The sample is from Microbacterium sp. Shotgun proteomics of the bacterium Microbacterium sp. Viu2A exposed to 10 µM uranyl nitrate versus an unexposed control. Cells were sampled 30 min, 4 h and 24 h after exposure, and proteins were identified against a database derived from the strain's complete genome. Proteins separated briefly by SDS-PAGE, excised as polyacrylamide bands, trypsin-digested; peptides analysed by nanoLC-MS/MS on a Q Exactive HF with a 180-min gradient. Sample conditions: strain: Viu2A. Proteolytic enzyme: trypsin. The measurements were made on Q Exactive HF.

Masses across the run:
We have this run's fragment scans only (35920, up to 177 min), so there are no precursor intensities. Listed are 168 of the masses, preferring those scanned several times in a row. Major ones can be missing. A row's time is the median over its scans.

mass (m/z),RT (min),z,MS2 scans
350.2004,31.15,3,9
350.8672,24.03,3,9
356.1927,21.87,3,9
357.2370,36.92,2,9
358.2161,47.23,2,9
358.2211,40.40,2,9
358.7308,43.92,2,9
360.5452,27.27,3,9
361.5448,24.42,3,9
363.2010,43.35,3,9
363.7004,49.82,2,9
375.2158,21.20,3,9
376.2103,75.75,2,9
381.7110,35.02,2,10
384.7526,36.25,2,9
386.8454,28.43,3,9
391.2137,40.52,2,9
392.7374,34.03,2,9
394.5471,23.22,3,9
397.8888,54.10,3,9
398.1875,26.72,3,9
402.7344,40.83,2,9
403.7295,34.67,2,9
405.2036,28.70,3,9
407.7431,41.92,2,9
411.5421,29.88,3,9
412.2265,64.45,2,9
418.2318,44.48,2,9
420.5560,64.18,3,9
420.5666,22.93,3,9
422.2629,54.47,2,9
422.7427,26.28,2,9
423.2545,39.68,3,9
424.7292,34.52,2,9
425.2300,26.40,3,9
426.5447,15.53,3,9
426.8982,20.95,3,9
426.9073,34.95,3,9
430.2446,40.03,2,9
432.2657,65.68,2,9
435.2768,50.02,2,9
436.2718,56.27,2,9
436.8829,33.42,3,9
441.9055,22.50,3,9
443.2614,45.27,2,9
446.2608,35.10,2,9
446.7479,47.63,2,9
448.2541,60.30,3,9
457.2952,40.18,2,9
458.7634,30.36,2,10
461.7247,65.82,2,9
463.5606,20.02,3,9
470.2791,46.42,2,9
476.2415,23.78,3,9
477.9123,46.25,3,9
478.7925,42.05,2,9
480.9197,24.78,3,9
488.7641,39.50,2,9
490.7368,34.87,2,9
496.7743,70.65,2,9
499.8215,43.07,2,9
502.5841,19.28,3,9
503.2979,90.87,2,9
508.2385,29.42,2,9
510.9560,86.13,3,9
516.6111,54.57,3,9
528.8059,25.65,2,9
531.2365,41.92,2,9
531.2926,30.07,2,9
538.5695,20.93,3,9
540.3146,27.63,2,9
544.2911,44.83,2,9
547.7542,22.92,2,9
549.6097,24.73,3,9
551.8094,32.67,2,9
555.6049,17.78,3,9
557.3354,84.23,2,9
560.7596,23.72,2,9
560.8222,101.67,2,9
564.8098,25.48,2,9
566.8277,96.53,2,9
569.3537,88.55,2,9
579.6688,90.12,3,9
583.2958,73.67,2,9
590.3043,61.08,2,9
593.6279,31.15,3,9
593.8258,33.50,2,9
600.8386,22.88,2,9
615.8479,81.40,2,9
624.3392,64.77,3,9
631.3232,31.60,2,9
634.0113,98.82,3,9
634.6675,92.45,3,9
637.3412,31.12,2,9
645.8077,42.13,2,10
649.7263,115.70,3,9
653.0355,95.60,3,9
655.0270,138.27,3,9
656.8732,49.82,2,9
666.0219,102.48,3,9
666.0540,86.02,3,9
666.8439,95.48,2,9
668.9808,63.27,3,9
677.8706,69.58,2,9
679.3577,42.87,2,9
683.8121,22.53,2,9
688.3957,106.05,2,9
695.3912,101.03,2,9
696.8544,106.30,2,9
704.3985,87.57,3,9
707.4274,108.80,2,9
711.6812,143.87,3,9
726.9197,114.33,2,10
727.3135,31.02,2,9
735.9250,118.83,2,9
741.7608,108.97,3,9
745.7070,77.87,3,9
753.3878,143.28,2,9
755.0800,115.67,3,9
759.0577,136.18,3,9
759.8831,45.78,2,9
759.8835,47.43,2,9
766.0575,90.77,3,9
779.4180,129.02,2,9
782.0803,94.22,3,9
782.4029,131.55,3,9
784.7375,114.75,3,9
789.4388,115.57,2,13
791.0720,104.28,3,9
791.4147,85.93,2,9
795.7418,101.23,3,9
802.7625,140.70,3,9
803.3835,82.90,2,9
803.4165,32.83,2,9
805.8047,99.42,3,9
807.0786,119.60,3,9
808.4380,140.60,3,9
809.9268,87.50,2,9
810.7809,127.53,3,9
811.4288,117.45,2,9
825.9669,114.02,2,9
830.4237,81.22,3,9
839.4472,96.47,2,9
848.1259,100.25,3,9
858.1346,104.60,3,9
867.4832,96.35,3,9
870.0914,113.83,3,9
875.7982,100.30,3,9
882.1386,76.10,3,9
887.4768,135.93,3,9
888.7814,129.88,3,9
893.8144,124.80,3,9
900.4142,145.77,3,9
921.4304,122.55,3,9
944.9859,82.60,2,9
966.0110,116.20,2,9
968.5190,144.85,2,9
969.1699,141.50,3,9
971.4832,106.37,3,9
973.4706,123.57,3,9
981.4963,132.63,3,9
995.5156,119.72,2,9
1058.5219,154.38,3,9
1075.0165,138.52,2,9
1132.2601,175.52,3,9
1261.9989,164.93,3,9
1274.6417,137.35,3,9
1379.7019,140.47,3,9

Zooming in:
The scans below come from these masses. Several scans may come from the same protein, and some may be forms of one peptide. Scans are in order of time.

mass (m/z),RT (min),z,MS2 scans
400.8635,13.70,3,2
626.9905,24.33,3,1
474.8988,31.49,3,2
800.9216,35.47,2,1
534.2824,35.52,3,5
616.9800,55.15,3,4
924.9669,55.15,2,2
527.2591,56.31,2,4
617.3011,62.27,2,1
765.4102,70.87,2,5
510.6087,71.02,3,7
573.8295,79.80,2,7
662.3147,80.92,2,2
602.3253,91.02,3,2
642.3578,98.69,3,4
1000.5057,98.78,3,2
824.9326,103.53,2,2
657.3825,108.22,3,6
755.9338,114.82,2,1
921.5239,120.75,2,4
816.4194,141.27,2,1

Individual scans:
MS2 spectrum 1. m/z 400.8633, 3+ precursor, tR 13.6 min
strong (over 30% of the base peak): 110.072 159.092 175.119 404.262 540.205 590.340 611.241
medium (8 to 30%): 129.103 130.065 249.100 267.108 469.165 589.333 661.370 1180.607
Suggested sequence: HESDAAWTKR
Reliability: secure
Next best: n/a
Protein: L-glutamate gamma-semialdehyde dehydrogenase (F6W70_01005, A0AAD3ZZ11, Microbacterium maritypicum)
Labelled peaks: 110.072 = imm H | 159.092 = imm W | 175.119 = y1 | 249.100 = b2-18 | 267.108 = b2 | 404.262 = y3 | 469.165 = b4 | 540.205 = b5 | 590.340 = y4 | 611.241 = b6 | 661.370 = y5

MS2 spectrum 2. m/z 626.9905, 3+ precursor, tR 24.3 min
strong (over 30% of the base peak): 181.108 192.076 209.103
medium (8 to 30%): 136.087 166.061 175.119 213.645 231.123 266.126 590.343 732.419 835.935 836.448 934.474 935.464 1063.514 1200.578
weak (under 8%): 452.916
Suggested sequence: AHGVSVKHESDAAWTKR
Reliability: secure
Next best: n/a
Protein: L-glutamate gamma-semialdehyde dehydrogenase (F6W70_01005, A0AAD3ZZ11, Microbacterium maritypicum)
Labelled peaks: 175.119 = y1 | 181.108 = a2 | 209.103 = b2 | 266.126 = b3 | 590.343 = y4 | 732.419 = y6 | 835.935 = y15(2+) | 934.474 = y8 | 1063.514 = y9 | 1200.578 = y10

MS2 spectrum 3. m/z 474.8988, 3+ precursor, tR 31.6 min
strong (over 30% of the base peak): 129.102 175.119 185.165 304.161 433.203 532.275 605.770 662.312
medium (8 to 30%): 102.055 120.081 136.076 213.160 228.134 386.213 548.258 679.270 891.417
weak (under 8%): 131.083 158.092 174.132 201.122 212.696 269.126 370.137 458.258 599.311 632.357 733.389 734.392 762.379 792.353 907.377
Suggested sequence: VIDRDYEVEER
Reliability: secure
Next best: n/a
Protein: NAD kinase (NMQ05_06775, A0ACD4B9Y3, Microbacterium maritypicum)
Labelled peaks: 102.055 = imm E | 136.076 = imm Y | 158.092 = y1-17 | 175.119 = y1 | 185.165 = a2 | 213.160 = b2 | 304.161 = y2 | 433.203 = y3 | 532.275 = y4 | 548.258 = y8(2+) | 599.311 = b5 | 605.770 = y9(2+) | 662.312 = y10(2+) | 762.379 = b6 | 891.417 = b7

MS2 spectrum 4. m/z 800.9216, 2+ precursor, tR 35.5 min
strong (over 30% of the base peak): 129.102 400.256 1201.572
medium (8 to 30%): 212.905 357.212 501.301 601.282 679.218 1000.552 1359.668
Suggested sequence: KLDEDGKQWTPGVK
Reliability: probable
Next best: n/a
Protein: L-glutamate gamma-semialdehyde dehydrogenase (F6W70_01005, A0AAD3ZZ11, Microbacterium maritypicum)
Labelled peaks: 129.102 = y1-18 | 357.212 = b3 | 400.256 = y4 | 501.301 = y5 | 601.282 = b5 | 1000.552 = y9 | 1201.572 = b10 | 1359.668 = y12

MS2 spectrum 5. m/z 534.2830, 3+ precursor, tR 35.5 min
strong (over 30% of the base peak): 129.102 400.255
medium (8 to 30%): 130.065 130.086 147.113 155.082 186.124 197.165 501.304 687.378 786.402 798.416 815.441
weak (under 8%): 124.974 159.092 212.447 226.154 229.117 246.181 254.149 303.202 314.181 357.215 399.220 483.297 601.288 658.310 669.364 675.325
Same neutral mass as scan 4, in a different charge state and at about the same time. The peaks in common include that scan's b3, b5, y4 and y5.
Suggested sequence: KLDEDGKQWTPGVK
Reliability: secure
Next best: n/a
Protein: L-glutamate gamma-semialdehyde dehydrogenase (F6W70_01005, A0AAD3ZZ11, Microbacterium maritypicum)
Labelled peaks: 129.102 = y1-18 | 130.086 = y1-17 | 147.113 = y1 | 155.082 = internal-PG | 159.092 = imm W | 186.124 = internal-GK | 229.117 = internal-LD | 246.181 = y2 | 254.149 = internal-PGV | 303.202 = y3 | 314.181 = internal-GKQ | 357.215 = b3 | 399.220 = y7-18(2+) | 400.255 = y4 | 483.297 = y5-18 | 501.304 = y5 | 601.288 = b5 | 658.310 = b6 | 669.364 = y6-18 | 687.378 = y6 | 786.402 = b7 | 798.416 = y7-17 | 815.441 = y7

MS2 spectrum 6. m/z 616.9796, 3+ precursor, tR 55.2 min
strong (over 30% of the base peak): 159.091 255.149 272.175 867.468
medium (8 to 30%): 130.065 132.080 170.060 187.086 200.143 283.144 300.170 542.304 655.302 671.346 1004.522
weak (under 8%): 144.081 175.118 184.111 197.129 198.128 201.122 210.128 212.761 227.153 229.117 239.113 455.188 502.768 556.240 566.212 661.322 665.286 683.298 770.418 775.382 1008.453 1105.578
Suggested sequence: WLVESETHPVEPAAQR
Reliability: secure
Next best: n/a
Protein: L-glutamate gamma-semialdehyde dehydrogenase (F6W70_01005, A0AAD3ZZ11, Microbacterium maritypicum)
Labelled peaks: 159.091 = imm W | 175.118 = y1 | 197.129 = internal-PV | 201.122 = internal-VE-28 | 229.117 = internal-VE | 239.113 = internal-TH | 272.175 = a2 | 300.170 = b2 | 455.188 = internal-SETH | 502.768 = y9(2+) | 542.304 = y5 | 661.322 = y12(2+) | 671.346 = y6 | 770.418 = y7 | 775.382 = y14(2+) | 867.468 = y8 | 1004.522 = y9 | 1105.578 = y10

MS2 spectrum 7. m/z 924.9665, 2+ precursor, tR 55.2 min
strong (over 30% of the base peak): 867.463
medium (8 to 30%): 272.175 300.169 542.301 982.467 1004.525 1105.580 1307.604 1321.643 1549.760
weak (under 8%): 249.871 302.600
The same neutral mass as scan 6, in a different charge state and at about the same time. Recurring here: scan 6's b2, y5, y8, y9 and y10.
Suggested sequence: WLVESETHPVEPAAQR
Reliability: probable
Next best: n/a
Protein: L-glutamate gamma-semialdehyde dehydrogenase (F6W70_01005, A0AAD3ZZ11, Microbacterium maritypicum)
Labelled peaks: 272.175 = a2 | 300.169 = b2 | 542.301 = y5 | 867.463 = y8 | 982.467 = b8 | 1004.525 = y9 | 1105.580 = y10 | 1307.604 = b11 | 1321.643 = y12 | 1549.760 = y14

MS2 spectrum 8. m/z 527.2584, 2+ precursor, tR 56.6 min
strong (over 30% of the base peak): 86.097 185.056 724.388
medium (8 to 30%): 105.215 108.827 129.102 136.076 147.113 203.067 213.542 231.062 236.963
Suggested sequence: DDVDYVSIK
Reliability: probable
Next best: n/a
Protein: L-glutamate gamma-semialdehyde dehydrogenase (F6W70_01005, A0AAD3ZZ11, Microbacterium maritypicum)
Labelled peaks: 86.097 = imm L/I | 129.102 = y1-18 | 136.076 = imm Y | 147.113 = y1 | 203.067 = a2 | 231.062 = b2 | 724.388 = y6

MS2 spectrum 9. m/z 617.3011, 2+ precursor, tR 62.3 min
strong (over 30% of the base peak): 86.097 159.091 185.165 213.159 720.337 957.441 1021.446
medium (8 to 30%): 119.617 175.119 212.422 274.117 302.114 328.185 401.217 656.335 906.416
Suggested sequence: VLDWAM[Oxidation]TPER
Reliability: secure
Next best: n/a
Protein: L-glutamate gamma-semialdehyde dehydrogenase (F6W70_01005, A0AAD3ZZ11, Microbacterium maritypicum)
Labelled peaks: 86.097 = imm L/I | 159.091 = imm W | 175.119 = y1 | 185.165 = a2 | 213.159 = b2 | 274.117 = internal-DW-28 | 302.114 = internal-DW | 328.185 = b3 | 401.217 = y3 | 656.335 = y6-64 | 720.337 = y6 | 906.416 = y7 | 957.441 = y8-64 | 1021.446 = y8

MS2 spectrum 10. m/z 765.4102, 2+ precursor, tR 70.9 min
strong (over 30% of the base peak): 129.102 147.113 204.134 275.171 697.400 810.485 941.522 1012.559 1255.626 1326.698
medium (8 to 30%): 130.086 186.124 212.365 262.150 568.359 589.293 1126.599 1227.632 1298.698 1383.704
Suggested sequence: RGQLIEIMANEAGK
Reliability: secure
Next best: n/a
Protein: L-glutamate gamma-semialdehyde dehydrogenase (F6W70_01005, A0AAD3ZZ11, Microbacterium maritypicum)
Labelled peaks: 129.102 = y1-18 | 130.086 = y1-17 | 147.113 = y1 | 186.124 = y2-18 | 204.134 = y2 | 275.171 = y3 | 568.359 = b5 | 589.293 = y6 | 697.400 = b6 | 810.485 = b7 | 941.522 = b8 | 1012.559 = b9 | 1126.599 = b10 | 1383.704 = b13

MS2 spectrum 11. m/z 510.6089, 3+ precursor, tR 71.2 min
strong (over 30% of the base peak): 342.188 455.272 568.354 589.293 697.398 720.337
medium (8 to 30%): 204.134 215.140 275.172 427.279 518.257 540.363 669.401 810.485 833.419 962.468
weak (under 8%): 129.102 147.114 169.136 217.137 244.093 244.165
The same neutral mass as scan 10, in a different charge state and at about the same time. Recurring here: that scan's b5, b6, b7, y1, y2, y3 and y6.
Suggested sequence: RGQLIEIMANEAGK
Reliability: secure
Next best: n/a
Protein: L-glutamate gamma-semialdehyde dehydrogenase (F6W70_01005, A0AAD3ZZ11, Microbacterium maritypicum)
Labelled peaks: 129.102 = y1-18 | 147.114 = y1 | 204.134 = y2 | 244.093 = internal-NE | 275.172 = y3 | 342.188 = b3 | 427.279 = a4 | 455.272 = b4 | 518.257 = y5 | 540.363 = a5 | 568.354 = b5 | 589.293 = y6 | 669.401 = a6 | 697.398 = b6 | 720.337 = y7 | 810.485 = b7 | 833.419 = y8 | 962.468 = y9

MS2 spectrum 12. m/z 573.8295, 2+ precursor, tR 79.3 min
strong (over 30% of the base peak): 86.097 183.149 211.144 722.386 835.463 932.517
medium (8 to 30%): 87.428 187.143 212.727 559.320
Suggested sequence: LTPLYELAAR
Reliability: probable
Next best: n/a
Protein: L-glutamate gamma-semialdehyde dehydrogenase (F6W70_01005, A0AAD3ZZ11, Microbacterium maritypicum)
Labelled peaks: 86.097 = imm L/I | 183.149 = internal-PL-28 | 187.143 = a2 | 211.144 = internal-PL | 559.320 = y5 | 722.386 = y6 | 835.463 = y7 | 932.517 = y8

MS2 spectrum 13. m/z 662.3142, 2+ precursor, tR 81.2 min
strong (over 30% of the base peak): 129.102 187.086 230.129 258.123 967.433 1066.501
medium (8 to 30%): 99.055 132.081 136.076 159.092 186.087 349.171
Suggested sequence: AWVDEFGAVSDK
Reliability: probable
Next best: n/a
Protein: L-glutamate gamma-semialdehyde dehydrogenase (F6W70_01005, A0AAD3ZZ11, Microbacterium maritypicum)
Labelled peaks: 129.102 = y1-18 | 159.092 = imm W | 230.129 = a2 | 258.123 = b2 | 349.171 = y3 | 967.433 = y9 | 1066.501 = y10

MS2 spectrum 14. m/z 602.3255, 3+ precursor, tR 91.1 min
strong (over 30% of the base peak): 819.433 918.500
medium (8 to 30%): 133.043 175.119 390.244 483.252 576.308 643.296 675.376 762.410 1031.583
Suggested sequence: C[Carbamidomethyl]SAASLAILVGSVADSKR
Reliability: probable
Next best: n/a
Protein: L-glutamate gamma-semialdehyde dehydrogenase (F6W70_01005, A0AAD3ZZ11, Microbacterium maritypicum)
Labelled peaks: 133.043 = a1 | 175.119 = y1 | 390.244 = y3 | 576.308 = y5 | 675.376 = y6 | 762.410 = y7 | 819.433 = y8 | 918.500 = y9 | 1031.583 = y10

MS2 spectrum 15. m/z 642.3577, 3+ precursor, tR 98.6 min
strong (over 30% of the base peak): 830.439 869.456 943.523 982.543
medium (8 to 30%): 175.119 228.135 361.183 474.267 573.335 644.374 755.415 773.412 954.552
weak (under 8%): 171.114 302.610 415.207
Suggested sequence: SGNRLNLNLLGEAVLGER
Reliability: secure
Next best: n/a
Protein: L-glutamate gamma-semialdehyde dehydrogenase (F6W70_01005, A0AAD3ZZ11, Microbacterium maritypicum)
Labelled peaks: 171.114 = internal-LG | 175.119 = y1 | 228.135 = internal-LN | 361.183 = y3 | 415.207 = b4 | 474.267 = y4 | 573.335 = y5 | 644.374 = y6 | 755.415 = b7 | 773.412 = y7 | 830.439 = y8 | 869.456 = b8 | 943.523 = y9 | 954.552 = a9 | 982.543 = b9

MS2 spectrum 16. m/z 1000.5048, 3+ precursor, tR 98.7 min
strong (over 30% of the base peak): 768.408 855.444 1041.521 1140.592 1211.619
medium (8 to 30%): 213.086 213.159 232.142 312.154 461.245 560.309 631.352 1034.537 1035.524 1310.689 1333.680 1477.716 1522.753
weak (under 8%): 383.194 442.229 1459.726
Suggested sequence: LVGGDAAALHEALDGSPDVAVWSHAVTGAGR
Reliability: secure
Next best: n/a
Protein: L-glutamate gamma-semialdehyde dehydrogenase (F6W70_01005, A0AAD3ZZ11, Microbacterium maritypicum)
Labelled peaks: 213.086 = internal-PD | 213.159 = b2 | 232.142 = y2 | 312.154 = internal-PDV | 383.194 = internal-PDVA | 442.229 = b5 | 461.245 = y5 | 560.309 = y6 | 631.352 = y7 | 768.408 = y8 | 855.444 = y9 | 1034.537 = b11 | 1041.521 = y10 | 1140.592 = y11 | 1211.619 = y12 | 1310.689 = y13 | 1333.680 = b14 | 1459.726 = b16-18 | 1477.716 = b16 | 1522.753 = y15

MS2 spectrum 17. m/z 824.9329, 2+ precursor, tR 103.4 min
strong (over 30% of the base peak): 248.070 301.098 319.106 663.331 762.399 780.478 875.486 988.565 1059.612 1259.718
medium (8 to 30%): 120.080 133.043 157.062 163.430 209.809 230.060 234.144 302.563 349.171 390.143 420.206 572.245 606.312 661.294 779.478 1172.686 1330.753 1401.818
Against scan 14, the neutral mass is about 156.10 Da lighter. Moved by the same mass: that scan's y3 to 234.144 (y2 here), y5 to 420.206 (y4 here), y7 to 606.312 (y6 here), y8 to 663.331 (y7 here), y9 to 762.399 (y8 here).
Suggested sequence: C[Carbamidomethyl]SAASLAILVGSVADSK
Reliability: secure
Next best: n/a
Protein: L-glutamate gamma-semialdehyde dehydrogenase (F6W70_01005, A0AAD3ZZ11, Microbacterium maritypicum)
Labelled peaks: 133.043 = a1 | 230.060 = b2-18 | 234.144 = y2 | 248.070 = b2 | 301.098 = b3-18 | 319.106 = b3 | 349.171 = y3 | 390.143 = b4 | 420.206 = y4 | 572.245 = b6-18 | 606.312 = y6 | 661.294 = b7 | 663.331 = y7 | 762.399 = y8 | 875.486 = y9 | 988.565 = y10 | 1059.612 = y11 | 1172.686 = y12 | 1259.718 = y13 | 1330.753 = y14

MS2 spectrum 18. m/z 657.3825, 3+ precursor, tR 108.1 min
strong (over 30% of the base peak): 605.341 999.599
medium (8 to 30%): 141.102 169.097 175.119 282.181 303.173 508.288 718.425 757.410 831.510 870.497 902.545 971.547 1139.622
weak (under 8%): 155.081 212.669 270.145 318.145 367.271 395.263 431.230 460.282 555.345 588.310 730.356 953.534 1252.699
Suggested sequence: KLAELSDITPALLPGYLR
Reliability: secure
Next best: n/a
Protein: L-glutamate gamma-semialdehyde dehydrogenase (F6W70_01005, A0AAD3ZZ11, Microbacterium maritypicum)
Labelled peaks: 141.102 = internal-PA-28 | 155.081 = internal-PG | 169.097 = internal-PA | 175.119 = y1 | 270.145 = internal-TPA | 282.181 = internal-PAL | 303.173 = y5(2+) | 318.145 = internal-PGY | 395.263 = internal-PALL | 431.230 = internal-LPGY | 508.288 = y4 | 555.345 = b5 | 588.310 = y5-17 | 605.341 = y5 | 718.425 = y6 | 757.410 = b7 | 831.510 = y7 | 870.497 = b8 | 902.545 = y8 | 953.534 = b9-18 | 971.547 = b9 | 999.599 = y9 | 1139.622 = b11

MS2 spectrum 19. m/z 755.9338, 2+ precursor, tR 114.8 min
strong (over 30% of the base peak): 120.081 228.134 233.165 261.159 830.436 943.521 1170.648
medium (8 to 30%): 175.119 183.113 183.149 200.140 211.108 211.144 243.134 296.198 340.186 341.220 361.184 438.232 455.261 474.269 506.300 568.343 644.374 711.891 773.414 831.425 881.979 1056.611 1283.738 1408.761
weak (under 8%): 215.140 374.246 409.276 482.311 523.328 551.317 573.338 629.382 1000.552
Compared with scan 15, the neutral mass is about 414.20 Da lighter. The peaks in common include that scan's y1, y3, y4, y5, y6, y7, y8 and y9. Shifted by that mass: scan 15's b7 to 341.220 (b3 here), b8 to 455.261 (b4 here), b9 to 568.343 (b5 here).
Suggested sequence: LNLNLLGEAVLGER
Reliability: secure
Next best: n/a
Protein: L-glutamate gamma-semialdehyde dehydrogenase (F6W70_01005, A0AAD3ZZ11, Microbacterium maritypicum)
Labelled peaks: 175.119 = y1 | 200.140 = a2 | 211.108 = b2-17 | 228.134 = b2 | 341.220 = b3 | 361.184 = y3 | 438.232 = b4-17 | 455.261 = b4 | 474.269 = y4 | 551.317 = b5-17 | 568.343 = b5 | 573.338 = y5 | 644.374 = y6 | 773.414 = y7 | 830.436 = y8 | 943.521 = y9 | 1056.611 = y10 | 1170.648 = y11 | 1283.738 = y12

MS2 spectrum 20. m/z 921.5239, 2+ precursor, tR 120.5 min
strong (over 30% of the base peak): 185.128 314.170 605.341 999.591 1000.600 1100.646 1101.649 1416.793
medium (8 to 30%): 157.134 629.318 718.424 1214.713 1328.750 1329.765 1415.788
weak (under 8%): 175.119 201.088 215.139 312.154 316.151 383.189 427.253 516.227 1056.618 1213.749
Compared with scan 18, the neutral mass is about 128.09 Da lighter. The peaks in common include that scan's y1, y5, y6 and y9. Shifted by that mass: scan 18's b5 to 427.253 (b4 here), b7 to 629.318 (b6 here).
Suggested sequence: LAELSDITPALLPGYLR
Reliability: secure
Next best: n/a
Protein: L-glutamate gamma-semialdehyde dehydrogenase (F6W70_01005, A0AAD3ZZ11, Microbacterium maritypicum)
Labelled peaks: 157.134 = a2 | 175.119 = y1 | 185.128 = b2 | 201.088 = internal-AE | 215.139 = internal-IT | 314.170 = b3 | 316.151 = internal-LSD | 427.253 = b4 | 605.341 = y5 | 629.318 = b6 | 718.424 = y6 | 999.591 = y9 | 1100.646 = y10 | 1328.750 = y12 | 1415.788 = y13

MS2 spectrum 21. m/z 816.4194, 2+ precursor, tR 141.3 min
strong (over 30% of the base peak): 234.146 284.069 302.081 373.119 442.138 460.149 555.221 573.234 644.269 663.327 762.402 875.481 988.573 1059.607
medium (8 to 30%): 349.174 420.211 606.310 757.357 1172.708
Relative to scan 17, the neutral mass is about 17.03 Da lighter. The peaks in common include that scan's y4, y6, y7, y8, y9, y10, y11 and y12. Moved by the same mass: scan 17's b3 to 302.081, b4 to 373.119, b7 to 644.269.
Suggested sequence: C[Pyro-carbamidomethyl]SAASLAILVGSVADSK
Reliability: favoured
Next best: n/a
Protein: L-glutamate gamma-semialdehyde dehydrogenase (F6W70_01005, A0AAD3ZZ11, Microbacterium maritypicum), if the peptide is right
Labelled peaks: 234.146 = y2 | 284.069 = b3-18 | 302.081 = b3 | 349.174 = y3 | 373.119 = b4 | 420.211 = y4 | 442.138 = b5-18 | 460.149 = b5 | 555.221 = b6-18 | 573.234 = b6 | 606.310 = y6 | 644.269 = b7 | 663.327 = y7 | 757.357 = b8 | 762.402 = y8 | 875.481 = y9 | 988.573 = y10 | 1059.607 = y11 | 1172.708 = y12

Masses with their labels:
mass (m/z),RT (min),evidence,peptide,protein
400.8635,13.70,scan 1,HESDAAWTKR,L-glutamate gamma-semialdehyde dehydrogenase (A0AAD3ZZ11)
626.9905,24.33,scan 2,AHGVSVKHESDAAWTKR,L-glutamate gamma-semialdehyde dehydrogenase (A0AAD3ZZ11)
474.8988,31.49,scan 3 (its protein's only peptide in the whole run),VIDRDYEVEER,NAD kinase (A0ACD4B9Y3) (rests on one peptide)
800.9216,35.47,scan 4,KLDEDGKQWTPGVK,L-glutamate gamma-semialdehyde dehydrogenase (A0AAD3ZZ11)
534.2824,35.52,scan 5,KLDEDGKQWTPGVK,L-glutamate gamma-semialdehyde dehydrogenase (A0AAD3ZZ11)
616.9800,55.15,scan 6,WLVESETHPVEPAAQR,L-glutamate gamma-semialdehyde dehydrogenase (A0AAD3ZZ11)
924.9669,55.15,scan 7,WLVESETHPVEPAAQR,L-glutamate gamma-semialdehyde dehydrogenase (A0AAD3ZZ11)
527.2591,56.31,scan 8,DDVDYVSIK,L-glutamate gamma-semialdehyde dehydrogenase (A0AAD3ZZ11)
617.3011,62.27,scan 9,VLDWAM[Oxidation]TPER,L-glutamate gamma-semialdehyde dehydrogenase (A0AAD3ZZ11)
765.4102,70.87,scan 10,RGQLIEIMANEAGK,L-glutamate gamma-semialdehyde dehydrogenase (A0AAD3ZZ11)
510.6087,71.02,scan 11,RGQLIEIMANEAGK,L-glutamate gamma-semialdehyde dehydrogenase (A0AAD3ZZ11)
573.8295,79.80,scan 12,LTPLYELAAR,L-glutamate gamma-semialdehyde dehydrogenase (A0AAD3ZZ11)
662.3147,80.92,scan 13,AWVDEFGAVSDK,L-glutamate gamma-semialdehyde dehydrogenase (A0AAD3ZZ11)
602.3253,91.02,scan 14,C[Carbamidomethyl]SAASLAILVGSVADSKR,L-glutamate gamma-semialdehyde dehydrogenase (A0AAD3ZZ11)
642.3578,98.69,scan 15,SGNRLNLNLLGEAVLGER,L-glutamate gamma-semialdehyde dehydrogenase (A0AAD3ZZ11)
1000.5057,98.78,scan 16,LVGGDAAALHEALDGSPDVAVWSHAVTGAGR,L-glutamate gamma-semialdehyde dehydrogenase (A0AAD3ZZ11)
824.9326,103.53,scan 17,C[Carbamidomethyl]SAASLAILVGSVADSK,L-glutamate gamma-semialdehyde dehydrogenase (A0AAD3ZZ11)
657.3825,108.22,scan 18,KLAELSDITPALLPGYLR,L-glutamate gamma-semialdehyde dehydrogenase (A0AAD3ZZ11)
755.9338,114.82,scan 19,LNLNLLGEAVLGER,L-glutamate gamma-semialdehyde dehydrogenase (A0AAD3ZZ11)
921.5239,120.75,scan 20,LAELSDITPALLPGYLR,L-glutamate gamma-semialdehyde dehydrogenase (A0AAD3ZZ11)
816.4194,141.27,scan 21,C[Pyro-carbamidomethyl]SAASLAILVGSVADSK (uncertain),"L-glutamate gamma-semialdehyde dehydrogenase (A0AAD3ZZ11), if the peptide is right"

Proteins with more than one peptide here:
- Scans 1, 2, 4, 5, 6, 7, 8, 9, 10, 11, 12, 13, 14, 15, 16, 17, 18, 19 and 20: 16 peptides of L-glutamate gamma-semialdehyde dehydrogenase (F6W70_01005, A0AAD3ZZ11, Microbacterium maritypicum). These scans cover residues 22-37, 70-87, 138-155, 171-179, 203-212, 326-335, 567-580, 757-774, 828-841, 995-1006, 1067-1083 and 1096-1126 of its 1156 residues. Scan 21 may belong here too.